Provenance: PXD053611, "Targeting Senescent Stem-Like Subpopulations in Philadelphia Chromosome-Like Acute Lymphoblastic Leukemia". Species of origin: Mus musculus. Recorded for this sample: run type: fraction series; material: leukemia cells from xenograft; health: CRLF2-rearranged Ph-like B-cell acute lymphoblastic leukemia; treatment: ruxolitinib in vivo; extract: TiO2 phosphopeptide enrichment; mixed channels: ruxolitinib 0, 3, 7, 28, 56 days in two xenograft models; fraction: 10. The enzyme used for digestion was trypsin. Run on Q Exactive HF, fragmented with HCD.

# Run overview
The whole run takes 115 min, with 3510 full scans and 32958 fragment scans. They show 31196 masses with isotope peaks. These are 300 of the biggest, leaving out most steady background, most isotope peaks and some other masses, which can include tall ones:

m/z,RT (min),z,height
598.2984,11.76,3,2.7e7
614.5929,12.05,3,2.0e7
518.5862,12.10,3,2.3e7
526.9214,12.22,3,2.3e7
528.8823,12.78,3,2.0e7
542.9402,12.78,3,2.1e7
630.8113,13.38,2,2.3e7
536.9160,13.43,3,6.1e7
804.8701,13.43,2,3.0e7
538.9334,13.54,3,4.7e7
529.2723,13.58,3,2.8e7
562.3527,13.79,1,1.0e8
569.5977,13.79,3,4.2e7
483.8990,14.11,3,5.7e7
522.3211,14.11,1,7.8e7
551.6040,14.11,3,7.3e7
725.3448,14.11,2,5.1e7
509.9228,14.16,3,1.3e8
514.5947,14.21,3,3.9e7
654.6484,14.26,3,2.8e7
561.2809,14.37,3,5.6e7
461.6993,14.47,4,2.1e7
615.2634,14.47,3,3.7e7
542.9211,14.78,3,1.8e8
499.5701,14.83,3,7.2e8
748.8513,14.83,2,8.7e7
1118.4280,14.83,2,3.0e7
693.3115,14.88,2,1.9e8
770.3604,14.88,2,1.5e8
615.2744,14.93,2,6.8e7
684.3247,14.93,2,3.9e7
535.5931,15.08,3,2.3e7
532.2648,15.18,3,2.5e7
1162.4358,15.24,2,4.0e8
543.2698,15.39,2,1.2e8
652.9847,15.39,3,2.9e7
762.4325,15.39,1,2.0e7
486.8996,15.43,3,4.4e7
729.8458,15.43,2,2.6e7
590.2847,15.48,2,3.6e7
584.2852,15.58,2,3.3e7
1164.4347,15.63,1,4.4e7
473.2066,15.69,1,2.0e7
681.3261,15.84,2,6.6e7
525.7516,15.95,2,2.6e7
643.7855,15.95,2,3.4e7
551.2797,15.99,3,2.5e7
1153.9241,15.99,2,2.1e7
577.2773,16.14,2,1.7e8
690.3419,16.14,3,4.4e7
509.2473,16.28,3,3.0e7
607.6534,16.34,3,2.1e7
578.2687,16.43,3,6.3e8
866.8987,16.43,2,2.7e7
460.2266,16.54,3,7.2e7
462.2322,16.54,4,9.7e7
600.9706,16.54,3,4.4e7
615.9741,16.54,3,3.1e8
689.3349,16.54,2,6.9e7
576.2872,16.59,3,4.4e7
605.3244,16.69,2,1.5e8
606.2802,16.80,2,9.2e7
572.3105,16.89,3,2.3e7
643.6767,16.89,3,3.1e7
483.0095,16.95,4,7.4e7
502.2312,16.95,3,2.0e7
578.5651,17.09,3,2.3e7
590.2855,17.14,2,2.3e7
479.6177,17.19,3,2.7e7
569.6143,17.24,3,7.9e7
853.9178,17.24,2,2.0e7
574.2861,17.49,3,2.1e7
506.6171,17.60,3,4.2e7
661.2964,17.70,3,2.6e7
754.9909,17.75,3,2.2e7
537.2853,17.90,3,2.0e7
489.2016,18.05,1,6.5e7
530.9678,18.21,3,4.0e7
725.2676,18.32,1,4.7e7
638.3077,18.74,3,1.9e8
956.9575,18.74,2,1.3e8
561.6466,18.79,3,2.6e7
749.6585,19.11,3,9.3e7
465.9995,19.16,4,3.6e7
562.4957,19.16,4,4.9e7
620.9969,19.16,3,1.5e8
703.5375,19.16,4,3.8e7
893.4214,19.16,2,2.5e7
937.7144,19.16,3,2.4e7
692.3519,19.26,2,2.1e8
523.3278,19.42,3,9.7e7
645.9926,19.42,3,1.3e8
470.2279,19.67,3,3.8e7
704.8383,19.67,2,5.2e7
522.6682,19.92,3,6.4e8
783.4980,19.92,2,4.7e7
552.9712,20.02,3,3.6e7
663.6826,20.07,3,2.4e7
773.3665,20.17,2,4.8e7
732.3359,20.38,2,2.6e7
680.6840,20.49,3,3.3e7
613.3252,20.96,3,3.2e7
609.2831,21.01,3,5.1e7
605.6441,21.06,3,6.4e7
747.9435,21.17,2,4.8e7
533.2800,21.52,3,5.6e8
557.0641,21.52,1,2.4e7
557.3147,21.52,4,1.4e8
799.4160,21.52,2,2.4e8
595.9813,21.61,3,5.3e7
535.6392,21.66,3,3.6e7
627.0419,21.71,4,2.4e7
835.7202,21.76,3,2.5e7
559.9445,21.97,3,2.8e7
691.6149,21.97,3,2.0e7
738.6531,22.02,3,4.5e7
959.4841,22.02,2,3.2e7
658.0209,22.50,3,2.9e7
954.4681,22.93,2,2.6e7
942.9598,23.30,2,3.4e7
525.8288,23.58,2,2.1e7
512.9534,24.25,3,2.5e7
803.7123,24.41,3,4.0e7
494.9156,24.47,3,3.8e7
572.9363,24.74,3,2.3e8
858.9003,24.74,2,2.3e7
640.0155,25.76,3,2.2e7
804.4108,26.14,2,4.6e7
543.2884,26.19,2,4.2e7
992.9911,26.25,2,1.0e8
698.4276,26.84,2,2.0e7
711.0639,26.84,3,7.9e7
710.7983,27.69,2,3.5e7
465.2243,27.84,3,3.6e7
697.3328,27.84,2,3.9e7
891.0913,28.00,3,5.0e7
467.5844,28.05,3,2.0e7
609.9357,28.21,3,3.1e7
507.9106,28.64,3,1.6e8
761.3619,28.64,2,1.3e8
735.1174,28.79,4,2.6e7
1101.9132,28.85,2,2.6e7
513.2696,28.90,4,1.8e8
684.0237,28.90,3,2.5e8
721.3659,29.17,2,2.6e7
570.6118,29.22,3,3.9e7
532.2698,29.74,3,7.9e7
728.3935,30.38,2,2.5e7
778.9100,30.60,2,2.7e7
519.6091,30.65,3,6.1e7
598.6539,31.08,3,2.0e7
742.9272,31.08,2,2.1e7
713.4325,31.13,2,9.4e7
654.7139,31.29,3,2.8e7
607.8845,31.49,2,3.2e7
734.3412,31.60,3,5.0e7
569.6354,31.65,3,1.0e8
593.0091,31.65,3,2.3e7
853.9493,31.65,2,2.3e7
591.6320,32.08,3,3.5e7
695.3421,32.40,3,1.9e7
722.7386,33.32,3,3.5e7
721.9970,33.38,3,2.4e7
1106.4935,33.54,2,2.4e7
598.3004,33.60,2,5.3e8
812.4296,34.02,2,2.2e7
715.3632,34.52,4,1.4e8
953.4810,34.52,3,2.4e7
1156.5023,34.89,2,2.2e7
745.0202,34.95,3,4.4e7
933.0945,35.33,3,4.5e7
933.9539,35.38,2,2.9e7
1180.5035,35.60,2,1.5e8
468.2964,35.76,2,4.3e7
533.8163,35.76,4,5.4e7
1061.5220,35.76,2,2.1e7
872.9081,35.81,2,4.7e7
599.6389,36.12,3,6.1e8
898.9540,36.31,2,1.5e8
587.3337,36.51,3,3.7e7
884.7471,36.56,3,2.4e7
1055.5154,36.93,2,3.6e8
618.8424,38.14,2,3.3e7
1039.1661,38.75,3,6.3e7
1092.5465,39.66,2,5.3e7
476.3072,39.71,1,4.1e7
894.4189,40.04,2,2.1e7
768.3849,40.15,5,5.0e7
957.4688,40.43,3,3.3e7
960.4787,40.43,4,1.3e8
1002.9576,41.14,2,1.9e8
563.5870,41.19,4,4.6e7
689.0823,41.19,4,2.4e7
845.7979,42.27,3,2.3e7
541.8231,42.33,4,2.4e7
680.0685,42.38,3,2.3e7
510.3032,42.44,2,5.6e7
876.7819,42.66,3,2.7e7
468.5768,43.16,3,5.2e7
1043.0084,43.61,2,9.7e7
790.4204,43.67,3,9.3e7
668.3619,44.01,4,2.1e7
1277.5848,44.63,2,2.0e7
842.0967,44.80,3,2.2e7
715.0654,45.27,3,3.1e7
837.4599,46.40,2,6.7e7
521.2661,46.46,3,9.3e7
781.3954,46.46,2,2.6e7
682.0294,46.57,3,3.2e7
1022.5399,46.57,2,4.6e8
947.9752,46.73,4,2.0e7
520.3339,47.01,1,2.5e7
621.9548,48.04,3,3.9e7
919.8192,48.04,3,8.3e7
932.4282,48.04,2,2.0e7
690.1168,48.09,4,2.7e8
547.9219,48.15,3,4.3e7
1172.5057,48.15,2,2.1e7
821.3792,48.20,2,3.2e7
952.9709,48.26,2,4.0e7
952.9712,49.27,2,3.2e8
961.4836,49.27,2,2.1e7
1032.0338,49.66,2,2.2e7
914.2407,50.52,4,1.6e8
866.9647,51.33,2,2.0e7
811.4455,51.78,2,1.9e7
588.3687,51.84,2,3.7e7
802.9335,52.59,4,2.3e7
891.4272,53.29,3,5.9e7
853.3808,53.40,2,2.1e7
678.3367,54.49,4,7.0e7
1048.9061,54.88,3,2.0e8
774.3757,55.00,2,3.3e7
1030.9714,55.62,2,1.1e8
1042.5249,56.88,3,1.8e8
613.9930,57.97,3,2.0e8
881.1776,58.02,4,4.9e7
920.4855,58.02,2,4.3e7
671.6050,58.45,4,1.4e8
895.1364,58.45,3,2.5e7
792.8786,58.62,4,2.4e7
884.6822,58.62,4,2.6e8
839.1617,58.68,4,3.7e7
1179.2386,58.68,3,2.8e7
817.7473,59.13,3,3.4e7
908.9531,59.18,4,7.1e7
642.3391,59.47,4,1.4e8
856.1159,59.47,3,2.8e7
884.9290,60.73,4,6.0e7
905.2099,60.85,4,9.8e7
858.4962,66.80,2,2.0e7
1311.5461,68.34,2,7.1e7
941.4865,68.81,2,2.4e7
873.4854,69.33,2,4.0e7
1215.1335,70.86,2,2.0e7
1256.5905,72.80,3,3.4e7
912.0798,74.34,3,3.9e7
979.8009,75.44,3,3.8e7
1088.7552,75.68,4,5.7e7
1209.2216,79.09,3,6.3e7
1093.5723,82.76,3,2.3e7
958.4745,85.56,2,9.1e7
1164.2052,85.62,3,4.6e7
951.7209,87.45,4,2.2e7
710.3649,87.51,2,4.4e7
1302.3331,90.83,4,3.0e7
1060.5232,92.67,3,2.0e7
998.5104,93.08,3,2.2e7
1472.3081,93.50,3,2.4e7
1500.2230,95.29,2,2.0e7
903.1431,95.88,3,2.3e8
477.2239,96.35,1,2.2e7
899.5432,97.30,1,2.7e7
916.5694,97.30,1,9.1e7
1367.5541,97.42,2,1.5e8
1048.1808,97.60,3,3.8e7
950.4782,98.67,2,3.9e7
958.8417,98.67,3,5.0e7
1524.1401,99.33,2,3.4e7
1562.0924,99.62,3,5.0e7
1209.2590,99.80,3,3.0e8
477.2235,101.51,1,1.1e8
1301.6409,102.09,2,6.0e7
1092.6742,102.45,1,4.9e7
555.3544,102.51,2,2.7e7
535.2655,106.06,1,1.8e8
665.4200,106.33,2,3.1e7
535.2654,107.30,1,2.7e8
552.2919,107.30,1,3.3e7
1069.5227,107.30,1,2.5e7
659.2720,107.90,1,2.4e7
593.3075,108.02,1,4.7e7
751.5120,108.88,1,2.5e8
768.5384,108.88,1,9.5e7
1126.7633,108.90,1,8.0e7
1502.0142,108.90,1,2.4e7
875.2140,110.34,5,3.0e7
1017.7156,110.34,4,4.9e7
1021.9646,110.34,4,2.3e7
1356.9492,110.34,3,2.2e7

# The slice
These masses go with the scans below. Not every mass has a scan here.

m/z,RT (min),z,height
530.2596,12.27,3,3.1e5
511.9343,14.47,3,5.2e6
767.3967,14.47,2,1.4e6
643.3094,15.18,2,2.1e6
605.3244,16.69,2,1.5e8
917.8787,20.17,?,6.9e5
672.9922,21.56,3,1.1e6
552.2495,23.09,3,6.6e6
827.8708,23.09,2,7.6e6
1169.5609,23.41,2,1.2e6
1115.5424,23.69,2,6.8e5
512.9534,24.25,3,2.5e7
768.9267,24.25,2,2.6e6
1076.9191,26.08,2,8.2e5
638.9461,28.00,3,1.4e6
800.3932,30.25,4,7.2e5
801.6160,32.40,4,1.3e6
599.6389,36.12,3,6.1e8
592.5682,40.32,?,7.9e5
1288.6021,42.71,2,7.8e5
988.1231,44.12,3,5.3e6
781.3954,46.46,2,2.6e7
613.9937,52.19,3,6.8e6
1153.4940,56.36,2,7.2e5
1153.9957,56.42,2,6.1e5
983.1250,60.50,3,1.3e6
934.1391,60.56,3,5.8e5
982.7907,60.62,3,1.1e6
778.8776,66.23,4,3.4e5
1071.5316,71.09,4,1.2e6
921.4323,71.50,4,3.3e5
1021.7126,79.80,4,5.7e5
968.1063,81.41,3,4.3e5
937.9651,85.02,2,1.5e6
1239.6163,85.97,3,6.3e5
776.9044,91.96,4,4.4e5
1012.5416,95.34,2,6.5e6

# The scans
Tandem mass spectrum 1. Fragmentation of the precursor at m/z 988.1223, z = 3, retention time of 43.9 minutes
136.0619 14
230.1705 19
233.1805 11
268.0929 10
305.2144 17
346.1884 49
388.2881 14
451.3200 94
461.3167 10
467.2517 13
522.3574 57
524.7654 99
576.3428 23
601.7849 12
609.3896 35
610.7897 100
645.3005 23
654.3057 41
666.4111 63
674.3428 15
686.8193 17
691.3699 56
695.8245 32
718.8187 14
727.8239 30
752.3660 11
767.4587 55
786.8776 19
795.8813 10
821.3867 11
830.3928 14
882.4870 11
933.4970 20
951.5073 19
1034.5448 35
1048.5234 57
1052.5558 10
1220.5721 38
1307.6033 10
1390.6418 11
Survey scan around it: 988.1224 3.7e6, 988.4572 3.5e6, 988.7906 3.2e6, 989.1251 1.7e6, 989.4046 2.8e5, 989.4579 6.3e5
Suggested sequence: (tmtpro)-RDDIEDGDSM(ox)ISSATS(ph)DTGSAK(tmtpro), 85%; alternatively (tmtpro)-RDDIEDGDSM(ox)ISSAT(ph)SDTGSAK(tmtpro), 5%
Interpreted peaks (top candidate):
305.2144 intact tag
346.1884 b3(2+)
451.3200 y1
461.3167 b1
467.2517 b5(2+)
522.3574 y2
524.7654 b6(2+)
576.3428 b2
601.7849 b8-H2O(2+)
609.3896 y3
610.7897 b8(2+)
645.3005 b9-H2O(2+)
654.3057 b9(2+)
666.4111 y4
674.3428 b3-NH3
691.3699 b3
718.8187 b10-H2O(2+)
727.8239 b10(2+)
767.4587 y5
882.4870 y6
933.4970 b5
951.5073 y7-H3PO4
1048.5234 b6
1052.5558 y8-H3PO4
1220.5721 b8
1307.6033 b9
1390.6418 b10-CH4SO

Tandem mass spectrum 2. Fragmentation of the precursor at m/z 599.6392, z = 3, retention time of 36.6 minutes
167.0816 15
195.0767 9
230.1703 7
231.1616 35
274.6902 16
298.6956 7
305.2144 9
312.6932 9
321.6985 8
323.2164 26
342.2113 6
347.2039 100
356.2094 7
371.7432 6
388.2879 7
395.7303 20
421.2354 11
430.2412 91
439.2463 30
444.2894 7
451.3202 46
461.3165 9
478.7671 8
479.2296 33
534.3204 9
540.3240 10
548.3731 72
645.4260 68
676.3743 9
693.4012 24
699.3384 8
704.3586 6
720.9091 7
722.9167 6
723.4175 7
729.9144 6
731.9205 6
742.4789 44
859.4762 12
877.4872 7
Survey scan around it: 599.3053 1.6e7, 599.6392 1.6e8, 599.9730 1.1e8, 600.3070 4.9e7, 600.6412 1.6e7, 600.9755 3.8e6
Suggested sequence: (tmtpro)-RYS(ph)PS(ph)PPPK(tmtpro), 99%
Interpreted peaks:
231.1616 b1(2+)
274.6902 y2(2+)
305.2144 intact tag
312.6932 b2(2+)
323.2164 y3(2+)
347.2039 b3-H3PO4(2+)
371.7432 y4(2+)
395.7303 b4-H3PO4(2+)
451.3202 y1
461.3165 b1
479.2296 b5-H3PO4(2+)
548.3731 y2
645.4260 y3
693.4012 b3-H3PO4
742.4789 y4

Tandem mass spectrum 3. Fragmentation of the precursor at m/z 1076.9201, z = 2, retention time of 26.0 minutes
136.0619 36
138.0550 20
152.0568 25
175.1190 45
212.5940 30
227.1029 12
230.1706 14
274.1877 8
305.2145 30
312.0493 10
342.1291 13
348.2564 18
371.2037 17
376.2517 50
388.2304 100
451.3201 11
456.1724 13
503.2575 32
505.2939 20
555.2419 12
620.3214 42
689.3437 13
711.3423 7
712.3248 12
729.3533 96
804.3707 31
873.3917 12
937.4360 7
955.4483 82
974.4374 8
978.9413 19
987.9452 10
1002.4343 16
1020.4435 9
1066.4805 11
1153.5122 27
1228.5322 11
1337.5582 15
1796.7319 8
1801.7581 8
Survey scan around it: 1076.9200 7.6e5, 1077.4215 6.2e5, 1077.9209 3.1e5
Suggested sequence: (tmtpro)-AEDS(ph)DS(ph)EPEPEDNVR, 99%
Interpreted peaks:
175.1190 y1
227.1029 int EP
274.1877 y2
305.2145 intact tag
342.1291 int PED
348.2564 a1
371.2037 y3-NH3
376.2517 b1
388.2304 y3
456.1724 int PEDN
503.2575 y4
505.2939 b2
555.2419 int PEDNV
620.3214 b3
689.3437 b4-H3PO4
711.3423 y6-H2O
712.3248 y6-NH3
729.3533 y6
804.3707 b5-H3PO4
937.4360 y8-H2O
955.4483 y8
1066.4805 y9-H2O
1153.5122 y10-H3PO4

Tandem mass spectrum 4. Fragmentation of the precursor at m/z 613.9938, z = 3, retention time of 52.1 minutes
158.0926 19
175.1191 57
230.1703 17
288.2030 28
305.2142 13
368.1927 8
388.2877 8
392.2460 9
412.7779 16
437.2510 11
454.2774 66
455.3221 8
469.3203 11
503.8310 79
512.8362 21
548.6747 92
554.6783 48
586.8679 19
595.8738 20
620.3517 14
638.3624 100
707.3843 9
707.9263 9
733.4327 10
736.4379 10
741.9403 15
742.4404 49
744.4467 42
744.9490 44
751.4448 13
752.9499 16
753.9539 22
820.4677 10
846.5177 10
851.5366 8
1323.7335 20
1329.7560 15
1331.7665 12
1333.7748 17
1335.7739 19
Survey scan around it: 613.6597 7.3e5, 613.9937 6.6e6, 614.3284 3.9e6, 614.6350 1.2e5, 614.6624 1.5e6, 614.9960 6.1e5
Suggested sequence: (tmtpro)-SK(tmtpro)LS(ph)PSPS(ph)LR, 95%
Interpreted peaks:
158.0926 y1-NH3
175.1191 y1
288.2030 y2
305.2142 intact tag
392.2460 b1
412.7779 b2(2+)
454.2774 y4-H3PO4
469.3203 b3(2+)
503.8310 b4-H3PO4(2+)
595.8738 b6-H3PO4(2+)
638.3624 y6-H3PO4

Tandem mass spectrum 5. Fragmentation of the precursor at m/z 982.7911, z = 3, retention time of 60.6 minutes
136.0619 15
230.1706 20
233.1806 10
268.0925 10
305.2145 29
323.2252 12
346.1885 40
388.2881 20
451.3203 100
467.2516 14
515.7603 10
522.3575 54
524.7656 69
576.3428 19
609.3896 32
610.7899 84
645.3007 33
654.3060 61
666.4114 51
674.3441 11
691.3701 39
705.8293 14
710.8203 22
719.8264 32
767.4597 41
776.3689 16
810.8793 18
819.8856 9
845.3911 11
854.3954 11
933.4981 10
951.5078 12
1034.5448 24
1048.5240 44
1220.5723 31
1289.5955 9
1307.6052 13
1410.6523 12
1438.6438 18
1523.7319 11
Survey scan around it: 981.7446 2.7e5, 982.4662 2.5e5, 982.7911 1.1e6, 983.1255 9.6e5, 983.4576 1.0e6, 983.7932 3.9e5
Suggested sequence: (tmtpro)-RDDIEDGDSMIS(ph)SATSDTGSAK(tmtpro), 45%; alternatively (tmtpro)-RDDIEDGDSMISSATS(ph)DTGSAK(tmtpro), 30%; alternatively (tmtpro)-RDDIEDGDSMISS(ph)ATSDTGSAK(tmtpro), 20%
Interpreted peaks (top candidate):
305.2145 intact tag
346.1885 b3(2+)
451.3203 y1
467.2516 b5(2+)
515.7603 b6-H2O(2+)
522.3575 y2
524.7656 b6(2+)
576.3428 b2
609.3896 y3
610.7899 b8(2+)
645.3007 b9-H2O(2+)
654.3060 b9(2+)
666.4114 y4
674.3441 b3-NH3
691.3701 b3
710.8203 b10-H2O(2+)
719.8264 b10(2+)
767.4597 y5
776.3689 b11(2+)
810.8793 b12-H3PO4(2+)
854.3954 b13-H3PO4(2+)
933.4981 b5
951.5078 y7-H2O
1048.5240 b6
1220.5723 b8
1289.5955 b9-H2O
1307.6052 b9
1410.6523 a10
1438.6438 b10

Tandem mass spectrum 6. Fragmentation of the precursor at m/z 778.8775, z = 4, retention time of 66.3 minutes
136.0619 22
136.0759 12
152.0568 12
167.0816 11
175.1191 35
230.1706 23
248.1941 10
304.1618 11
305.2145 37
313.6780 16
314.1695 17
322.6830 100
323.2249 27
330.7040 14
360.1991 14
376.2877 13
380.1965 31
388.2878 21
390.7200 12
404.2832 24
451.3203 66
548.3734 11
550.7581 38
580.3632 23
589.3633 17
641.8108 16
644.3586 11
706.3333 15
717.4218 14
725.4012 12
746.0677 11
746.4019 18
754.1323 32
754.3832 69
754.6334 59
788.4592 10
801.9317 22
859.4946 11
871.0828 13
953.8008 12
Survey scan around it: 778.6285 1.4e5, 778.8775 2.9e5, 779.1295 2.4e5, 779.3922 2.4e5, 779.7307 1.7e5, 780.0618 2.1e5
Suggested sequence: (tmtpro)-VGAGAGAAPFREVDEIS(ph)PEDDQRANR with an M+1 precursor, 90%
Interpreted peaks:
175.1191 y1
305.2145 intact tag
314.1695 y5-NH3(2+)
322.6830 y5(2+)
360.1991 y3
376.2877 a1
380.1965 y6(2+)
404.2832 b1
550.7581 y9(2+)
589.3633 b4
641.8108 y11-H3PO4(2+)
644.3586 y5
706.3333 y12-H3PO4(2+)
717.4218 b6
754.1323 p-H3PO4(4+)
754.3832 p-H3PO4(4+) isotope
754.6334 p-H3PO4(4+) 2nd isotope
788.4592 b7
801.9317 b14(2+)
859.4946 b8

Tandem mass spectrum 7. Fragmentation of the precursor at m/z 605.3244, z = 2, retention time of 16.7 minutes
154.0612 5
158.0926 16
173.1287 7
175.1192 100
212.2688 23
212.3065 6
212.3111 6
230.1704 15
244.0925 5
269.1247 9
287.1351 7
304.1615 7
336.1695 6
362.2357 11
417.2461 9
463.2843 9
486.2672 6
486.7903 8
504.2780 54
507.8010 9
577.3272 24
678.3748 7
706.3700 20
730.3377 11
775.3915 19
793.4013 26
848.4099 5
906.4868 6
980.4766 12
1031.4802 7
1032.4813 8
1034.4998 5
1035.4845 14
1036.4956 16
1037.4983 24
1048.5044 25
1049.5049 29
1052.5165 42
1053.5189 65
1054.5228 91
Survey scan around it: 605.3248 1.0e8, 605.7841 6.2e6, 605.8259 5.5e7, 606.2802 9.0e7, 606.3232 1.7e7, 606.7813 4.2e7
Suggested sequence: (tmtpro)-GTNESLER, 99%
Interpreted peaks:
158.0926 y1-NH3
175.1192 y1
244.0925 int NE
287.1351 y2-NH3
304.1615 y2
362.2357 b1
417.2461 y3
463.2843 b2
486.2672 y4-H2O
504.2780 y4
577.3272 b3
678.3748 a4
706.3700 b4
730.3377 y6-NH3
775.3915 b5-H2O
793.4013 b5
848.4099 y7
906.4868 b6

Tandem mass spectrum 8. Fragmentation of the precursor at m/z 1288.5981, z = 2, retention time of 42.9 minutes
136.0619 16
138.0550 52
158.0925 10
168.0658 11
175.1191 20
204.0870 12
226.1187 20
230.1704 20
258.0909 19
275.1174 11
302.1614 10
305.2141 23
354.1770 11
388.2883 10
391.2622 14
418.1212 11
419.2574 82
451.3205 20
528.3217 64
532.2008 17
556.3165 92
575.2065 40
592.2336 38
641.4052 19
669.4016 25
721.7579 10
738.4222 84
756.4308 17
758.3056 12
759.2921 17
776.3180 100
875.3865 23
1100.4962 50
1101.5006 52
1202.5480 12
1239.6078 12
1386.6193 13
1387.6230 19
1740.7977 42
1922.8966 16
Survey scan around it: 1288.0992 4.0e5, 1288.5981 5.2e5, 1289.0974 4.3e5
Suggested sequence: (tmtpro)-NHLS(ph)PQEGGATPQVPSPC(cam)C(cam)R, 85%
Interpreted peaks:
158.0925 y1-NH3
175.1191 y1
226.1187 int PQ
258.0909 int PC(cam)
305.2141 intact tag
391.2622 a1
418.1212 int PC(cam)C(cam)
419.2574 b1
528.3217 a2
556.3165 b2
575.2065 y4-NH3
592.2336 y4
641.4052 a3
669.4016 b3
738.4222 b4-H3PO4
758.3056 y6-H2O
759.2921 y6-NH3
776.3180 y6
875.3865 y7
1100.4962 y9
1101.5006 y9 isotope
1239.6078 p-H3PO4(2+)
1386.6193 y13
1387.6230 y13 isotope
1922.8966 y18-H3PO4

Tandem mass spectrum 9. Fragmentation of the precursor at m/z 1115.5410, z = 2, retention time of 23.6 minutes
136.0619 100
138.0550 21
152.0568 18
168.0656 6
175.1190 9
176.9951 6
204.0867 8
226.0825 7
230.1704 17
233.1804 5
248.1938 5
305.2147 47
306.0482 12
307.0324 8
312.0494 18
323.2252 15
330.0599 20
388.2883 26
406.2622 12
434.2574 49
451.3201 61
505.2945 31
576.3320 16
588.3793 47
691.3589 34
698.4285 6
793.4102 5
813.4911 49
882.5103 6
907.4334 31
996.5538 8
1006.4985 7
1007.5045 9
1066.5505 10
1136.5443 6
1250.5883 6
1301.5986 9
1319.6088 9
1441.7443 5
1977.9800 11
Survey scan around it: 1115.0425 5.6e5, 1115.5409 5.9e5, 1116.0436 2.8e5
Suggested sequence: (tmtpro)-EAADTDVENS(ph)PQHK(tmtpro) with an M+1 precursor, 98%
Interpreted peaks:
305.2147 intact tag
406.2622 a1
434.2574 b1
451.3201 y1
505.2945 b2
576.3320 b3
588.3793 y2
691.3589 b4
698.4285 y3-H2O
813.4911 y4
882.5103 y5-H3PO4
907.4334 b6
996.5538 y6-H3PO4
1006.4985 b7
1007.5045 b7 isotope

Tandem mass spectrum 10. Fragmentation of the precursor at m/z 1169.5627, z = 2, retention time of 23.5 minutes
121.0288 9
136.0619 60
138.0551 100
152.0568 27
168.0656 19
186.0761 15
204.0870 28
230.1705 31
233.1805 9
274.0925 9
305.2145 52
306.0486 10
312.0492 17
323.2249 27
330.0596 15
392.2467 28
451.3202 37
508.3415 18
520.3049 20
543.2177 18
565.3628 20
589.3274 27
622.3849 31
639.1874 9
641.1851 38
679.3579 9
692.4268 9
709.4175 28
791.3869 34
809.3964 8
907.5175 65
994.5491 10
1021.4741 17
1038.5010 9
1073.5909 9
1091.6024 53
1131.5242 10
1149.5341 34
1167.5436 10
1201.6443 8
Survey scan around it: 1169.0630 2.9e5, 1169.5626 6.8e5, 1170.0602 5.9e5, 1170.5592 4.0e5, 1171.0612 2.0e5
Suggested sequence: (tmtpro)-SQSSDT(ph)EQPSPTSGGGK(tmtpro), 60%; alternatively (tmtpro)-SQS(ph)SDTEQPSPTSGGGK(tmtpro), 25%; alternatively (tmtpro)-SQSS(ph)DTEQPSPTSGGGK(tmtpro), 10%
Interpreted peaks (top candidate):
305.2145 intact tag
392.2467 b1
451.3202 y1
508.3415 y2
520.3049 b2
565.3628 y3
589.3274 b3-H2O
622.3849 y4
709.4175 y5
791.3869 b5-H2O
809.3964 b5
907.5175 y7
994.5491 y8
1021.4741 b7-H3PO4
1073.5909 y9-H2O
1091.6024 y9
1149.5341 b8-H3PO4
1201.6443 y10-H2O

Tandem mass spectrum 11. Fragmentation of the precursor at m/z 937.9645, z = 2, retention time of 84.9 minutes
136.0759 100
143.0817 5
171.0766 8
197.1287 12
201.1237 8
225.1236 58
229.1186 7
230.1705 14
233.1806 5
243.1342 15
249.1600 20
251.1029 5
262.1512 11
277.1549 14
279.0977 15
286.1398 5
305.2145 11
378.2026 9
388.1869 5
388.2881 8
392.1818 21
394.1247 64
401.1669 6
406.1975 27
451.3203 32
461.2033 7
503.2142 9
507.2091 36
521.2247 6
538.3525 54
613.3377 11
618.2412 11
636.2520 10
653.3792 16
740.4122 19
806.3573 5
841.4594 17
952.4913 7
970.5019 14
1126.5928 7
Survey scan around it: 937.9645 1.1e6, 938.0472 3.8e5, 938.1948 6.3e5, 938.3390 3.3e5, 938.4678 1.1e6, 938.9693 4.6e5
Suggested sequence: (ac)-SLYDDLGVETSDSK(tmtpro), 99%
Interpreted peaks:
136.0759 Imm-Y
201.1237 int DL-CO
225.1236 b2-H2O
229.1186 int DL
243.1342 b2
249.1600 int LY-CO
251.1029 int YD-CO
277.1549 int LY
279.0977 int YD
286.1398 int DLG
305.2145 intact tag
378.2026 a3
388.1869 b3-H2O
392.1818 int LYD
394.1247 int YDD
401.1669 int DDLG
406.1975 b3
451.3203 y1
503.2142 b4-H2O
507.2091 int LYDD
521.2247 b4
538.3525 y2
618.2412 b5-H2O
636.2520 b5
653.3792 y3
740.4122 y4
806.3573 b7
841.4594 y5
952.4913 y6-H2O
970.5019 y6
1126.5928 y8

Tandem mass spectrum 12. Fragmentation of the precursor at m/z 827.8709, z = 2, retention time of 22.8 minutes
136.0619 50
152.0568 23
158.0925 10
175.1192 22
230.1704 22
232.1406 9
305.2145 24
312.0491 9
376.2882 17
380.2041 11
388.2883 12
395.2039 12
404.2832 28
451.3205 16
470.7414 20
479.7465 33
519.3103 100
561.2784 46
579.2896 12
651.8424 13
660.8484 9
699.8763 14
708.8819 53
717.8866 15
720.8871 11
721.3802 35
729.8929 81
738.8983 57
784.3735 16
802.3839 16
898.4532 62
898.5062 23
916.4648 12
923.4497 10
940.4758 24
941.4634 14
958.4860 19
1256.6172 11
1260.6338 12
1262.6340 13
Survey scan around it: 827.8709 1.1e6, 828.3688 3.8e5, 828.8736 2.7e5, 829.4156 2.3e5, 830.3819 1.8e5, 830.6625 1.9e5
Suggested sequence: (tmtpro)-VDGPRS(ph)PS(ph)YGR, 99%
Interpreted peaks:
158.0925 y1-NH3
175.1192 y1
232.1406 y2
305.2145 intact tag
376.2882 a1
395.2039 y3
404.2832 b1
519.3103 b2
561.2784 y5-H3PO4
898.5062 b6-H3PO4

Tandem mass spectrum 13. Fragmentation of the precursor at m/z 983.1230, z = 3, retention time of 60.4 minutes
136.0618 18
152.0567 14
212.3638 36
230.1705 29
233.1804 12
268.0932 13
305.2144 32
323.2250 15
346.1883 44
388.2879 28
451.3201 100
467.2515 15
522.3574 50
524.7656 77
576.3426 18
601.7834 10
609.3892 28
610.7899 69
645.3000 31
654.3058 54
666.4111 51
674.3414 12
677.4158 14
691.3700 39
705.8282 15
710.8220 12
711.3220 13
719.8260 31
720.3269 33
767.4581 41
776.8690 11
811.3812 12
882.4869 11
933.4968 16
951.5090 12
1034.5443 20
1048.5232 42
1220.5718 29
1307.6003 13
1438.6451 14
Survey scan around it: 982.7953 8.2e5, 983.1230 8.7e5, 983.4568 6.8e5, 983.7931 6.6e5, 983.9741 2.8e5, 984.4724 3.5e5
Suggested sequence: (tmtpro)-RDDIEDGDSMISSATS(ph)DTGSAK(tmtpro) with an M+1 precursor, 75%; alternatively (tmtpro)-RDDIEDGDSMISS(ph)ATSDTGSAK(tmtpro) with an M+1 precursor, 10%; alternatively (tmtpro)-RDDIEDGDSMIS(ph)SATSDTGSAK(tmtpro) with an M+1 precursor, 10%; alternatively (tmtpro)-RDDIEDGDSMISSAT(ph)SDTGSAK(tmtpro) with an M+1 precursor, 5%
Interpreted peaks (top candidate):
305.2144 intact tag
346.1883 b3(2+)
451.3201 y1
467.2515 b5(2+)
522.3574 y2
524.7656 b6(2+)
576.3426 b2
601.7834 b8-H2O(2+)
609.3892 y3
610.7899 b8(2+)
645.3000 b9-H2O(2+)
654.3058 b9(2+)
666.4111 y4
674.3414 b3-NH3
691.3700 b3
710.8220 b10-H2O(2+)
711.3220 b10-H2O(2+) isotope
719.8260 b10(2+)
720.3269 b10(2+) isotope
767.4581 y5
882.4869 y6
933.4968 b5
951.5090 y7-H3PO4
1048.5232 b6
1220.5718 b8
1307.6003 b9
1438.6451 b10

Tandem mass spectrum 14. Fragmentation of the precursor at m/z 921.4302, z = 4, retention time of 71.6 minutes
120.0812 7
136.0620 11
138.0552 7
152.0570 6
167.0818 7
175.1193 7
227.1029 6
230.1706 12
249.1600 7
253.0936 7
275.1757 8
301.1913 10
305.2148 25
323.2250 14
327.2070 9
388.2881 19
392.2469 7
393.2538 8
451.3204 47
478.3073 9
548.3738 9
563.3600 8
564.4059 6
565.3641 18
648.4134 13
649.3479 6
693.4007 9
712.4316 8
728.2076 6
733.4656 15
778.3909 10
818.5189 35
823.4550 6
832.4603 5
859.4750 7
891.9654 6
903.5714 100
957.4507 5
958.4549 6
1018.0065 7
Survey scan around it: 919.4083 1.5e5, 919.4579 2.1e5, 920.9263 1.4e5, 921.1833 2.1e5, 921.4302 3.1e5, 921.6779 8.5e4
Suggested sequence: (tmtpro)-SQEEPK(tmtpro)DTFEHDPS(ph)ES(ph)IDEFNK(tmtpro) with an M+2 precursor, 40%; alternatively (tmtpro)-SQEEPK(tmtpro)DT(ph)FEHDPSES(ph)IDEFNK(tmtpro) with an M+2 precursor, 25%; alternatively (tmtpro)-SQEEPK(tmtpro)DT(ph)FEHDPS(ph)ESIDEFNK(tmtpro) with an M+2 precursor, 25%
Interpreted peaks (top candidate):
120.0812 Imm-F
305.2148 intact tag
392.2469 b1
451.3204 y1
565.3641 y2
649.3479 b3
712.4316 y3
778.3909 b4
1018.0065 b12-NH3(2+)

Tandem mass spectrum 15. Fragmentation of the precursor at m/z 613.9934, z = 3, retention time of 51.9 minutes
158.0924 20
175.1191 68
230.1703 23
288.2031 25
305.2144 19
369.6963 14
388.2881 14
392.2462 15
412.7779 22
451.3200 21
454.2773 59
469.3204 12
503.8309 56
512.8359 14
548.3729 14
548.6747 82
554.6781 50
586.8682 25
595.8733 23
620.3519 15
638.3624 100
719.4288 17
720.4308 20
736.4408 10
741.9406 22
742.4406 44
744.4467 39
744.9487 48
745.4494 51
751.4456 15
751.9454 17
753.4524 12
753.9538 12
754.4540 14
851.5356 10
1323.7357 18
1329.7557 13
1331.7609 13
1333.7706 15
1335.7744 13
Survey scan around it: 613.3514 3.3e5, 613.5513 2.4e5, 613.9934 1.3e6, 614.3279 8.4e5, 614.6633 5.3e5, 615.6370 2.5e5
Same precursor as scan 4 and at about the same time. Recurring here: scan 4's b1, b2(2+), b3(2+), y1 and y2.
Suggested sequence: (tmtpro)-SK(tmtpro)LS(ph)PSPS(ph)LR, 95%
Interpreted peaks:
158.0924 y1-NH3
175.1191 y1
288.2031 y2
305.2144 intact tag
392.2462 b1
412.7779 b2(2+)
454.2773 y4-H3PO4
469.3204 b3(2+)
503.8309 b4-H3PO4(2+)
595.8733 b6-H3PO4(2+)
638.3624 y6-H3PO4

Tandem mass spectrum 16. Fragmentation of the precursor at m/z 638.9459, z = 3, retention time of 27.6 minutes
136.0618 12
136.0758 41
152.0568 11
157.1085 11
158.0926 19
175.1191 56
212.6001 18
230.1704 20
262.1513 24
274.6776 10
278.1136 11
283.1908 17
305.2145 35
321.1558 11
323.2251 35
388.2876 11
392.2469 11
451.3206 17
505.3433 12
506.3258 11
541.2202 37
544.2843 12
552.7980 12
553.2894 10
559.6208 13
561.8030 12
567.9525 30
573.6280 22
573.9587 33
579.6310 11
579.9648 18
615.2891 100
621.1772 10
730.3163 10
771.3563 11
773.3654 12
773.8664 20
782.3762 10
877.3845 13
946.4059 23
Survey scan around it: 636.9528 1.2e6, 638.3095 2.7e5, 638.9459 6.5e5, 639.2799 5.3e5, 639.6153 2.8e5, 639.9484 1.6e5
Suggested sequence: (tmtpro)-SRS(ph)RS(ph)FDYNYR, 95%
Interpreted peaks:
136.0758 Imm-Y
157.1085 y1-H2O
158.0926 y1-NH3
175.1191 y1
274.6776 b2(2+)
305.2145 intact tag
321.1558 y2-NH3
392.2469 b1
615.2891 y4
730.3163 y5
877.3845 y6
946.4059 y7-H3PO4

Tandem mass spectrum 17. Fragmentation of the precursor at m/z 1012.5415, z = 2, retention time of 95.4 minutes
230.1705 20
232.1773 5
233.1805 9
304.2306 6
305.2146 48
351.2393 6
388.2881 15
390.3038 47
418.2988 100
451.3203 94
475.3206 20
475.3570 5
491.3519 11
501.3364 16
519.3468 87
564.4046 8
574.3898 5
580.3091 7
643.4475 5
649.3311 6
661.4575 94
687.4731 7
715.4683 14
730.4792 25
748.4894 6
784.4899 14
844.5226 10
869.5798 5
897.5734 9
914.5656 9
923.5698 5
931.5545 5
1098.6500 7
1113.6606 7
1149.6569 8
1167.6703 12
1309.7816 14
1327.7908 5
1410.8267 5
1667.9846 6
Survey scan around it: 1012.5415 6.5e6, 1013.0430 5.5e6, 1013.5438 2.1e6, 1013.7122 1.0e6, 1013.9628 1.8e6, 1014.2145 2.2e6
Suggested sequence: (tmtpro)-LTPVS(ph)LSNS(ph)PIK(tmtpro), 95%
Interpreted peaks:
305.2146 intact tag
390.3038 a1
418.2988 b1
451.3203 y1
491.3519 a2
501.3364 b2-H2O
519.3468 b2
564.4046 y2
643.4475 y3-H2O
661.4575 y3
687.4731 a4
715.4683 b4
730.4792 y4-H3PO4
784.4899 b5-H3PO4
844.5226 y5-H3PO4
897.5734 b6-H3PO4
931.5545 y6-H3PO4
1098.6500 b8-H3PO4

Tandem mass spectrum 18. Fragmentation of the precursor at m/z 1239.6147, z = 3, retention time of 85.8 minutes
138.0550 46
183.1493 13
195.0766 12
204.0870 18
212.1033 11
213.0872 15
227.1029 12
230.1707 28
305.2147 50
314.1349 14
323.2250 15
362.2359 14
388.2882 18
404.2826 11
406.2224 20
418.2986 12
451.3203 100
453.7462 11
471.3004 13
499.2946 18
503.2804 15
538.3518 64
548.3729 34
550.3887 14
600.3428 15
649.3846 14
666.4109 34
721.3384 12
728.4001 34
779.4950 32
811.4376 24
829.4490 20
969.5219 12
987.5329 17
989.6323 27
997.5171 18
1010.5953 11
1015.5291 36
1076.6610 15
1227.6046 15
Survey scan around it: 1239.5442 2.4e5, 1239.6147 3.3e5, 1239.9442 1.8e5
Suggested sequence: (tmtpro)-GHTQTWPDTSS(ph)PEVM(ox)QTQVESPLLQSK(tmtpro) with an M+1 precursor, 60%; alternatively (tmtpro)-GHTQTWPDTS(ph)SPEVM(ox)QTQVESPLLQSK(tmtpro) with an M+1 precursor, 15%; alternatively (tmtpro)-GHTQTWPDTSSPEVM(ox)QT(ph)QVESPLLQSK(tmtpro) with an M+1 precursor, 10%; alternatively (tmtpro)-GHTQTWPDT(ph)SSPEVM(ox)QTQVESPLLQSK(tmtpro) with an M+1 precursor, 5%
Interpreted peaks (top candidate):
213.0872 int PD
227.1029 int PE
305.2147 intact tag
314.1349 int PDT
362.2359 b1
406.2224 b5-H2O(2+)
451.3203 y1
471.3004 a2
499.2946 b2
538.3518 y2
600.3428 b3
649.3846 y3-NH3
666.4109 y3
728.4001 b4
779.4950 y4
811.4376 b5-H2O
829.4490 b5
987.5329 a6
989.6323 y6
997.5171 b6-H2O
1015.5291 b6
1076.6610 y7
1227.6046 b8

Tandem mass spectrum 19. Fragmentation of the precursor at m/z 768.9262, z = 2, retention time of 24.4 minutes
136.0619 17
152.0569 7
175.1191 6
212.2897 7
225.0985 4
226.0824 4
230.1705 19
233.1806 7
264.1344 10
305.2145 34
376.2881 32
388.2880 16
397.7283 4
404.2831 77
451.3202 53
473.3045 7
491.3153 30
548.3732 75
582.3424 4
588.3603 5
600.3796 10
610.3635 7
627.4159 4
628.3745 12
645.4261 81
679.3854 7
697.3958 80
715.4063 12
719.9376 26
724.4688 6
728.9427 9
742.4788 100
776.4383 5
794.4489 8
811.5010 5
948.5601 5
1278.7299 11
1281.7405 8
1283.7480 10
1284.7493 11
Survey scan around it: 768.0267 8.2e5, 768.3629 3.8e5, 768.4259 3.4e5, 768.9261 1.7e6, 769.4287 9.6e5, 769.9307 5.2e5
Suggested sequence: (tmtpro)-VSHS(ph)PPPK(tmtpro), 99%
Interpreted peaks:
225.0985 int SH
305.2145 intact tag
376.2881 a1
397.7283 b5-H3PO4(2+)
404.2831 b1
451.3202 y1
473.3045 b2-H2O
491.3153 b2
548.3732 y2
600.3796 a3
610.3635 b3-H2O
627.4159 y3-H2O
628.3745 b3
645.4261 y3
697.3958 b4-H3PO4
719.9376 p-H3PO4(2+)
724.4688 y4-H2O
742.4788 y4
794.4489 b5-H3PO4
811.5010 y5-H3PO4
948.5601 y6-H3PO4

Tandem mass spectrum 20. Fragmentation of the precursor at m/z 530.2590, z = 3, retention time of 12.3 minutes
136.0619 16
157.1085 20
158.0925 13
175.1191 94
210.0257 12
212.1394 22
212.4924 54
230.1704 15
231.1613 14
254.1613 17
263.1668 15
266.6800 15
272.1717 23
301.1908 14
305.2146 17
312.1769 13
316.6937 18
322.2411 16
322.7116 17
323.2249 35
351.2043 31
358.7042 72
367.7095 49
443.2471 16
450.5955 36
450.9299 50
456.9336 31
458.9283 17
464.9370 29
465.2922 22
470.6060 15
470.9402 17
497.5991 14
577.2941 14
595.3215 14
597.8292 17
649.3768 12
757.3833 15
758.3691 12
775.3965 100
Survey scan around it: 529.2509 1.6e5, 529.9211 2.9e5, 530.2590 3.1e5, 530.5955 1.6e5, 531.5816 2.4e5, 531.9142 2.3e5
Suggested sequence: (tmtpro)-ARS(ph)DPTHQHR, 99%
Interpreted peaks:
157.1085 y1-H2O
158.0925 y1-NH3
175.1191 y1
266.6800 b2(2+)
301.1908 b3-H3PO4(2+)
305.2146 intact tag
312.1769 y2
358.7042 b4-H3PO4(2+)
497.5991 p-H3PO4(3+)
577.2941 y4
757.3833 y6-H2O
758.3691 y6-NH3
775.3965 y6

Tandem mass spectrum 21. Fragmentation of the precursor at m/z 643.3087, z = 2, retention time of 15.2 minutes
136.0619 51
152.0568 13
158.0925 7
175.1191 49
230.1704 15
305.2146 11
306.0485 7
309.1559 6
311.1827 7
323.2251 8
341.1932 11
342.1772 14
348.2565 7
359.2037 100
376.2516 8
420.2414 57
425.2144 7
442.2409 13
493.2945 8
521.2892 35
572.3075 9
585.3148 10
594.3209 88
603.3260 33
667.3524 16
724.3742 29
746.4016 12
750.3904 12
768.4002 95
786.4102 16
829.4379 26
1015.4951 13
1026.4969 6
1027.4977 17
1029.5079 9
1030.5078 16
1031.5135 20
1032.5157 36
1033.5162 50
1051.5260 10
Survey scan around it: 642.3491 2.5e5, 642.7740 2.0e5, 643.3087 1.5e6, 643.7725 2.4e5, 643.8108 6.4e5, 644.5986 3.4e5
Suggested sequence: (tmtpro)-DTPQT(ph)PSR, 95%
Interpreted peaks:
158.0925 y1-NH3
175.1191 y1
305.2146 intact tag
341.1932 y3-H2O
342.1772 y3-NH3
359.2037 y3
420.2414 b1
442.2409 y4-H3PO4
493.2945 a2
521.2892 b2
594.3209 p-H3PO4(2+)
667.3524 y6-H3PO4
746.4016 b4
768.4002 y7-H3PO4
829.4379 b5-H3PO4

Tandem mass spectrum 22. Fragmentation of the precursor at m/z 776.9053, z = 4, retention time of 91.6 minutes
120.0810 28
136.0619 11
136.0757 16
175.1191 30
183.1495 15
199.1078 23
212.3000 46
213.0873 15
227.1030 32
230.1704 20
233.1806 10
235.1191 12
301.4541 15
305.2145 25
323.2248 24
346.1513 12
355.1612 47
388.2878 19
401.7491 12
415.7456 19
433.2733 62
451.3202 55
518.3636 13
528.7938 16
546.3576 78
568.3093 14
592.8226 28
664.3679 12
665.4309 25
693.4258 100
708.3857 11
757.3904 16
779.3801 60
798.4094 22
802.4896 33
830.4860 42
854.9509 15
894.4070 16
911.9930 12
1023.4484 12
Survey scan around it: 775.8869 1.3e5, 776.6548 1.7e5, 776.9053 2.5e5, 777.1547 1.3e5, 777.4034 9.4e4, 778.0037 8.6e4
Suggested sequence: (tmtpro)-QLFHPEQLIT(ph)GK(tmtpro)EDAANNYAR with an M+1 precursor, 99%
Interpreted peaks:
120.0810 Imm-F
136.0757 Imm-Y
175.1191 y1
199.1078 int PE-CO
227.1030 int PE
235.1191 int HP
305.2145 intact tag
355.1612 int PEQ
415.7456 b4(2+)
433.2733 b1
518.3636 a2
528.7938 b6(2+)
546.3576 b2
592.8226 b7(2+)
665.4309 a3
693.4258 b3
779.3801 y7
798.4094 y12-H3PO4(2+)
802.4896 a4
830.4860 b4
854.9509 y13-H3PO4(2+)
894.4070 y8
1023.4484 y9

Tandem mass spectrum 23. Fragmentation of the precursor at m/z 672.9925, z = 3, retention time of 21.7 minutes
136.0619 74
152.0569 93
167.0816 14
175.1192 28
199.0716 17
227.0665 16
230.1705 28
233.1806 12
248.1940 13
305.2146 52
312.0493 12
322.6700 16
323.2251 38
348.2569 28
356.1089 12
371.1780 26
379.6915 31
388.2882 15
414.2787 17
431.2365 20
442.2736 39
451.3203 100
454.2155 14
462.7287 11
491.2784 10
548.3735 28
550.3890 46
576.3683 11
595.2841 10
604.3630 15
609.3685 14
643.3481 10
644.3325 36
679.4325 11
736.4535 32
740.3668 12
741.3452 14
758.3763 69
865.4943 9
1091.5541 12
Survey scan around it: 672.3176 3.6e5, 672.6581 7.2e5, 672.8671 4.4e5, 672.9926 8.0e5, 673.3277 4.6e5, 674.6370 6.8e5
Suggested sequence: (tmtpro)-HSDNPS(ph)EEGEVK(tmtpro) with an M+1 precursor, 99%
Interpreted peaks:
305.2146 intact tag
322.6700 b3(2+)
371.1780 b4-NH3(2+)
379.6915 b4(2+)
414.2787 a1
442.2736 b1
451.3203 y1
462.7287 b6-H3PO4(2+)
550.3890 y2
644.3325 b3
679.4325 y3
736.4535 y4
740.3668 b4-H2O
741.3452 b4-NH3
758.3763 b4
865.4943 y5

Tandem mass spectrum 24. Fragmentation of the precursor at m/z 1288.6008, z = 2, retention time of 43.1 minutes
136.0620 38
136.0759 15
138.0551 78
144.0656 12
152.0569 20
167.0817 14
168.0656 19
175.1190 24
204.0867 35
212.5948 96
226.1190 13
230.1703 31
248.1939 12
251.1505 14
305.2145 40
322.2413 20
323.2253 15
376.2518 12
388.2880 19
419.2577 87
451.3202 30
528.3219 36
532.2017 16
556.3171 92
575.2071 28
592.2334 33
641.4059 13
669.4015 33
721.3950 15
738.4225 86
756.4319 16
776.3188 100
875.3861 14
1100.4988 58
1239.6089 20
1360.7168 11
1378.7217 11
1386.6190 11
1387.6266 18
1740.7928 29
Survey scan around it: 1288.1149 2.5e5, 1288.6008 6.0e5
The same precursor as scan 8 and at about the same time. Recurring here: that scan's b2, b3, y1, y4, y6, y7, y9 and y13.
Suggested sequence: (tmtpro)-NHLS(ph)PQEGGATPQVPSPC(cam)C(cam)R, 80%; alternatively (tmtpro)-NHLSPQEGGAT(ph)PQVPSPC(cam)C(cam)R, 10%
Interpreted peaks (top candidate):
175.1190 y1
226.1190 int PQ
251.1505 int HL
305.2145 intact tag
419.2577 b1
528.3219 a2
556.3171 b2
575.2071 y4-NH3
592.2334 y4
641.4059 a3
669.4015 b3
738.4225 b4-H3PO4
776.3188 y6
875.3861 y7
1100.4988 y9
1239.6089 p-H3PO4(2+)
1386.6190 y13
1387.6266 y13 isotope
1740.7928 y16

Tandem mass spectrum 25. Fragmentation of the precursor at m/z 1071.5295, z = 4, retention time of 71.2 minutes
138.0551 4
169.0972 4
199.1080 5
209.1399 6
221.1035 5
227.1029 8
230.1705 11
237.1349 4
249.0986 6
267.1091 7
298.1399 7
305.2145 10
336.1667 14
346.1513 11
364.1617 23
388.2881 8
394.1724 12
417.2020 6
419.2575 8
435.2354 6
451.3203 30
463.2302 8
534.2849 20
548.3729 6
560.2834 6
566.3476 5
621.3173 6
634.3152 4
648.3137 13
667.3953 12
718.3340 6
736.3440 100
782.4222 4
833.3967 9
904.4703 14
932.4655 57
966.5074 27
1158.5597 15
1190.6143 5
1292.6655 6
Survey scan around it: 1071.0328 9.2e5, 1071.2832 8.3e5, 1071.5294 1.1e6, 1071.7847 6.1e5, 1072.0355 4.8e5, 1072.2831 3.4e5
Suggested sequence: (tmtpro)-NDSDPVPEHVPAELPEEK(tmtpro)TES(ph)PTQPSDTDK(tmtpro) with an M+2 precursor, 85%; alternatively (tmtpro)-NDSDPVPEHVPAELPEEK(tmtpro)T(ph)ESPTQPSDTDK(tmtpro) with an M+2 precursor, 10%
Interpreted peaks (top candidate):
169.0972 int PA
199.1080 int PT
209.1399 int HV-CO
227.1029 int PE
237.1349 int HV
249.0986 int EH-H2O
267.1091 int EH
298.1399 int PAE
305.2145 intact tag
346.1513 int PEH-H2O
364.1617 int PEH
419.2575 b1
435.2354 y5(2+)
451.3203 y1
463.2302 int VPEH
534.2849 b2
560.2834 int PVPEH
566.3476 y2
621.3173 b3
648.3137 b9(2+)
667.3953 y3
718.3340 b4-H2O
736.3440 b4
782.4222 y4
833.3967 b5
904.4703 a6
932.4655 b6
966.5074 y6
1158.5597 b8
1292.6655 y9

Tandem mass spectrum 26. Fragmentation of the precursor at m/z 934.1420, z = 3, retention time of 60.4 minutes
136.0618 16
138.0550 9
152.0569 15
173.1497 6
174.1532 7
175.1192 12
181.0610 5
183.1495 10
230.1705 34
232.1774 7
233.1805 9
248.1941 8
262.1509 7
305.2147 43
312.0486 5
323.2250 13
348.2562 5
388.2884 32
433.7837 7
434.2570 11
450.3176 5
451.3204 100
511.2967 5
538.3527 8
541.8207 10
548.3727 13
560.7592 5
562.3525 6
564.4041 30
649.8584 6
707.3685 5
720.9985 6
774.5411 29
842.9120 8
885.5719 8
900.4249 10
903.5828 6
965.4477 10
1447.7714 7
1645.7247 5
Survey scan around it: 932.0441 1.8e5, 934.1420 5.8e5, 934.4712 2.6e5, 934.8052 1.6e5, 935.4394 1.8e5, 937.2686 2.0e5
Suggested sequence: (tmtpro)-K(tmtpro)ESESEDSS(ph)DDEPLIK(tmtpro), 55%; alternatively (tmtpro)-K(tmtpro)ESESEDS(ph)SDDEPLIK(tmtpro), 45%
Interpreted peaks (top candidate):
305.2147 intact tag
433.7837 b2(2+)
451.3204 y1
541.8207 b4(2+)
564.4041 y2
649.8584 b6(2+)
707.3685 b7(2+)
774.5411 y4
842.9120 b10-H3PO4(2+)
885.5719 y5-H2O
900.4249 b11-H3PO4(2+)
903.5828 y5

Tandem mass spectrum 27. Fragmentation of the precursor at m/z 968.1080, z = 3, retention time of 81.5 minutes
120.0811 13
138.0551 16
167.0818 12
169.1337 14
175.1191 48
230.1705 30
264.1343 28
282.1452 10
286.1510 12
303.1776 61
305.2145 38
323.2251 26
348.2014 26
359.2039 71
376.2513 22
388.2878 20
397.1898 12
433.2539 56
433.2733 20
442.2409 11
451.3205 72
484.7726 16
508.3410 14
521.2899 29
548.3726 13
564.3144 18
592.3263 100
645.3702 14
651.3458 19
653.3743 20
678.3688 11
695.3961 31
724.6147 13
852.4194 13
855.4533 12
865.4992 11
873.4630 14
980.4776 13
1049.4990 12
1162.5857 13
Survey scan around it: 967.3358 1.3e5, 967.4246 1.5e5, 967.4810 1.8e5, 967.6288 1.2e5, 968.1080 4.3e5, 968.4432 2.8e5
Suggested sequence: (tmtpro)-SEAPPSLVSFAVSSEGT(ph)EHGEDQR with an M+2 precursor, 15%; alternatively (tmtpro)-SEAPPSLVS(ph)FAVSSEGTEHGEDQR with an M+2 precursor, 15%; alternatively (tmtpro)-SEAPPS(ph)LVSFAVSSEGTEHGEDQR with an M+2 precursor, 10%; alternatively (tmtpro)-SEAPPSLVSFAVSS(ph)EGTEHGEDQR with an M+2 precursor, 10%
Interpreted peaks (top candidate):
120.0811 Imm-F
175.1191 y1
264.1343 int PPS-H2O
282.1452 int PPS
286.1510 y2-NH3
303.1776 y2
305.2145 intact tag
521.2899 b2
592.3263 b3
855.4533 b6-H2O
873.4630 b6

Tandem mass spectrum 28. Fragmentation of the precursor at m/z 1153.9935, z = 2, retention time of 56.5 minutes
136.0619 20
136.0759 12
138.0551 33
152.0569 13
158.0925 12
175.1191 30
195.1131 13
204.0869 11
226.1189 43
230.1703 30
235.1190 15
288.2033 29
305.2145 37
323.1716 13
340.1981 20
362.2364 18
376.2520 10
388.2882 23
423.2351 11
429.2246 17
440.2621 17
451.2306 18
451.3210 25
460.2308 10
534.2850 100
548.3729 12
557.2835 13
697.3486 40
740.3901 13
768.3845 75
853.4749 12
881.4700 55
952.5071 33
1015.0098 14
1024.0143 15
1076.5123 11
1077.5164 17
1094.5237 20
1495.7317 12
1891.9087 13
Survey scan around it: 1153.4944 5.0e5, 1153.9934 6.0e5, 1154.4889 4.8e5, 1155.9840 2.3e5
Suggested sequence: (tmtpro)-GGDYALAPGS(ph)QSSEM(ox)S(ph)LR with an M+1 precursor, 20%; alternatively (tmtpro)-GGDYALAP(ox)GS(ph)QS(ph)SEMSLR with an M+1 precursor, 15%; alternatively (tmtpro)-GGDYALAPGSQSS(ph)EM(ox)S(ph)LR with an M+1 precursor, 15%; alternatively (tmtpro)-GGDYALAPGSQS(ph)SEM(ox)S(ph)LR with an M+1 precursor, 15%
Interpreted peaks (top candidate):
136.0759 Imm-Y
158.0925 y1-NH3
175.1191 y1
226.1189 int APG
288.2033 y2
305.2145 intact tag
362.2364 b1
534.2850 b3
697.3486 b4
740.3901 a5
768.3845 b5
853.4749 a6
881.4700 b6
952.5071 b7

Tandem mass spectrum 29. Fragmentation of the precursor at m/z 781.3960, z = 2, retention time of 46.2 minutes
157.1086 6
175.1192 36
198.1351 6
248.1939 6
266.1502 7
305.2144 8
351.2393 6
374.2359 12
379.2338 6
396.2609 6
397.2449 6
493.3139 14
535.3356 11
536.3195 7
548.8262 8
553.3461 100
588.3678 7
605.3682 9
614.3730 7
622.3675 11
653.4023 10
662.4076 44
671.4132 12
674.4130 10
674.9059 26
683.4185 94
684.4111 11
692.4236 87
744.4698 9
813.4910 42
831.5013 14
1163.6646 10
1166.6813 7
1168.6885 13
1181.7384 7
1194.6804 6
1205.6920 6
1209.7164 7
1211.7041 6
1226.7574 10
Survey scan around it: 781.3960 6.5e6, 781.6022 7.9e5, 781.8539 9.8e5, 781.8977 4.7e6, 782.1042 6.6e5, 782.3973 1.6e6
Suggested sequence: (tmtpro)-S(ph)LTRS(ph)PPAIR, 75%; alternatively (tmtpro)-SLT(ph)RS(ph)PPAIR, 15%
Interpreted peaks (top candidate):
157.1086 y1-H2O
175.1192 y1
266.1502 int PPA
305.2144 intact tag
379.2338 int PPAI
536.3195 y5-NH3
553.3461 y5
588.3678 b3-H3PO4
622.3675 y6-H3PO4
744.4698 b4-H3PO4

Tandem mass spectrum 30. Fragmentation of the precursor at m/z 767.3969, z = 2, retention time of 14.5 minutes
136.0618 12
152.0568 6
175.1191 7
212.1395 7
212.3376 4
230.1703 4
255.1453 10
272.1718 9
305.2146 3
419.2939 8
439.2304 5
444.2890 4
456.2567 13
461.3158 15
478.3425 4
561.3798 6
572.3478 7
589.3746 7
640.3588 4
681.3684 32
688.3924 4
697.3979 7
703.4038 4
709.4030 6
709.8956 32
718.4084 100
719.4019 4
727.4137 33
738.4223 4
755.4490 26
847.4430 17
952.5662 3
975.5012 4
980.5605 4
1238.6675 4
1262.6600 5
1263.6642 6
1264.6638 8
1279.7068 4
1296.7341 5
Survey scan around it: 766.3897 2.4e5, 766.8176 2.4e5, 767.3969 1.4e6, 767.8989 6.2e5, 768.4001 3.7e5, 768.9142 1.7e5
Suggested sequence: (tmtpro)-RQPS(ph)PQPSPR, 99%
Interpreted peaks:
175.1191 y1
255.1453 y2-NH3
272.1718 y2
305.2146 intact tag
439.2304 y4-NH3
456.2567 y4
461.3158 b1
561.3798 a2
572.3478 b2-NH3
589.3746 b2
681.3684 y6
718.4084 p-H3PO4(2+)
755.4490 b4-H3PO4
847.4430 y8-H3PO4
975.5012 y9-H3PO4
980.5605 b6-H3PO4

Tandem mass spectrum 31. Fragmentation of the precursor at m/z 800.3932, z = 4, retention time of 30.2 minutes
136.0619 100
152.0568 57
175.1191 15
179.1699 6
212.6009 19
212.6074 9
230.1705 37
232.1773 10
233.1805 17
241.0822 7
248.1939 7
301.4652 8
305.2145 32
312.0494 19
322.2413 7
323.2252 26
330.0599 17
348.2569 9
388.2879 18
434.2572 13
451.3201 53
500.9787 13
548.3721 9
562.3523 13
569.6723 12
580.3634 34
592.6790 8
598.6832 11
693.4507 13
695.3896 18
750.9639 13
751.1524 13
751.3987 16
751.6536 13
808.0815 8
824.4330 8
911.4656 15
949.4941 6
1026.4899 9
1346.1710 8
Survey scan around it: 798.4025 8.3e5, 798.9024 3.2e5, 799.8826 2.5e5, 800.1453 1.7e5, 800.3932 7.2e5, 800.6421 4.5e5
Suggested sequence: (tmtpro)-TK(tmtpro)K(tmtpro)DDS(ph)HS(ph)AEDSEDEK(tmtpro) with an M+1 precursor, 98%
Interpreted peaks:
305.2145 intact tag
451.3201 y1
500.9787 b5(3+)
562.3523 y2-H2O
580.3634 y2
693.4507 b4(2+)
695.3896 y3
750.9639 b5(2+)
824.4330 y4
911.4656 y5
1026.4899 y6

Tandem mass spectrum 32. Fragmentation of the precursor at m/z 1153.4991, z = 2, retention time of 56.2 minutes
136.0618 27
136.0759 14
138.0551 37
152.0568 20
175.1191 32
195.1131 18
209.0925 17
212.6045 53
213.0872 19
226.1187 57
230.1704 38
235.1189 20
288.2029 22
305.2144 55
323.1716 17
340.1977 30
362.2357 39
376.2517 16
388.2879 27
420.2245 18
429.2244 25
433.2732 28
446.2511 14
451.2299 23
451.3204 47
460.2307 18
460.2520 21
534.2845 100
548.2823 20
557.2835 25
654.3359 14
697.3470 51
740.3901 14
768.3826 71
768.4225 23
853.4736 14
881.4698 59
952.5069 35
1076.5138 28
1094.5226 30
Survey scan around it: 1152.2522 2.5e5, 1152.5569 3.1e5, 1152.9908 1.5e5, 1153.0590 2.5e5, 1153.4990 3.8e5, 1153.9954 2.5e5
Suggested sequence: (tmtpro)-GGDYALAPGS(ph)QSSEM(ox)S(ph)LR, 25%; alternatively (tmtpro)-GGDYALAPGSQSS(ph)EM(ox)S(ph)LR, 20%; alternatively (tmtpro)-GGDYALAPGSQS(ph)SEM(ox)S(ph)LR, 15%; alternatively (tmtpro)-GGDYALAPGS(ph)QSS(ph)EM(ox)SLR, 10%
Interpreted peaks (top candidate):
136.0759 Imm-Y
175.1191 y1
226.1187 int APG
288.2029 y2
305.2144 intact tag
362.2357 b1
534.2845 b3
697.3470 b4
740.3901 a5
768.3826 b5
853.4736 a6
881.4698 b6
952.5069 b7

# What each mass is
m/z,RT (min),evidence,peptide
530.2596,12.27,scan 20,(tmtpro)-ARS(ph)DPTHQHR
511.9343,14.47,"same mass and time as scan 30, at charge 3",(tmtpro)-RQPS(ph)PQPSPR
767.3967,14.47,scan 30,(tmtpro)-RQPS(ph)PQPSPR
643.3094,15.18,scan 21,(tmtpro)-DTPQT(ph)PSR
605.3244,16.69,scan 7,(tmtpro)-GTNESLER
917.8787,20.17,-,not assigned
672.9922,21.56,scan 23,(tmtpro)-HSDNPS(ph)EEGEVK(tmtpro) with an M+1 precursor
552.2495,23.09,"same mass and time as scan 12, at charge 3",(tmtpro)-VDGPRS(ph)PS(ph)YGR
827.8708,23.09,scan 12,(tmtpro)-VDGPRS(ph)PS(ph)YGR
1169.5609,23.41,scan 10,(tmtpro)-SQSSDT(ph)EQPSPTSGGGK(tmtpro) (site uncertain)
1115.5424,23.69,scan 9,(tmtpro)-EAADTDVENS(ph)PQHK(tmtpro) with an M+1 precursor
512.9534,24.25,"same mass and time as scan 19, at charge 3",(tmtpro)-VSHS(ph)PPPK(tmtpro)
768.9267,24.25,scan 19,(tmtpro)-VSHS(ph)PPPK(tmtpro)
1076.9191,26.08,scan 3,(tmtpro)-AEDS(ph)DS(ph)EPEPEDNVR
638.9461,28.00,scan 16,(tmtpro)-SRS(ph)RS(ph)FDYNYR
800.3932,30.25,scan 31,(tmtpro)-TK(tmtpro)K(tmtpro)DDS(ph)HS(ph)AEDSEDEK(tmtpro) with an M+1 precursor
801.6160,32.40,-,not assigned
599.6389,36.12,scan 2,(tmtpro)-RYS(ph)PS(ph)PPPK(tmtpro)
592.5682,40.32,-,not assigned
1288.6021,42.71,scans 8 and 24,(tmtpro)-NHLS(ph)PQEGGATPQVPSPC(cam)C(cam)R
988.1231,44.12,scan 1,(tmtpro)-RDDIEDGDSM(ox)ISSATS(ph)DTGSAK(tmtpro) (site uncertain)
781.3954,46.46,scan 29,(tmtpro)-S(ph)LTRS(ph)PPAIR (site uncertain)
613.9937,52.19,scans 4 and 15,(tmtpro)-SK(tmtpro)LS(ph)PSPS(ph)LR
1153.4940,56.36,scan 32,(tmtpro)-GGDYALAPGS(ph)QSSEM(ox)S(ph)LR (only a guess)
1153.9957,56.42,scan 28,(tmtpro)-GGDYALAPGS(ph)QSSEM(ox)S(ph)LR with an M+1 precursor (only a guess)
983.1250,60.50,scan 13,(tmtpro)-RDDIEDGDSMISSATS(ph)DTGSAK(tmtpro) with an M+1 precursor (site uncertain)
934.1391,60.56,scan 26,(tmtpro)-K(tmtpro)ESESEDSS(ph)DDEPLIK(tmtpro) (site uncertain)
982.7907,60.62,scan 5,(tmtpro)-RDDIEDGDSMIS(ph)SATSDTGSAK(tmtpro) (site uncertain)
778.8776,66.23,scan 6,(tmtpro)-VGAGAGAAPFREVDEIS(ph)PEDDQRANR with an M+1 precursor
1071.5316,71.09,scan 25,(tmtpro)-NDSDPVPEHVPAELPEEK(tmtpro)TES(ph)PTQPSDTDK(tmtpro) with an M+2 precursor (site uncertain)
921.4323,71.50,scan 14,(tmtpro)-SQEEPK(tmtpro)DTFEHDPS(ph)ES(ph)IDEFNK(tmtpro) with an M+2 precursor (site uncertain)
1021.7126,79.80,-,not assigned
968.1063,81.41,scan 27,(tmtpro)-SEAPPSLVSFAVSSEGT(ph)EHGEDQR with an M+2 precursor (only a guess)
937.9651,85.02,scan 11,(ac)-SLYDDLGVETSDSK(tmtpro)
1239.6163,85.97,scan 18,(tmtpro)-GHTQTWPDTSS(ph)PEVM(ox)QTQVESPLLQSK(tmtpro) with an M+1 precursor (site uncertain)
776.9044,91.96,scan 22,(tmtpro)-QLFHPEQLIT(ph)GK(tmtpro)EDAANNYAR with an M+1 precursor
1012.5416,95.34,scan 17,(tmtpro)-LTPVS(ph)LSNS(ph)PIK(tmtpro)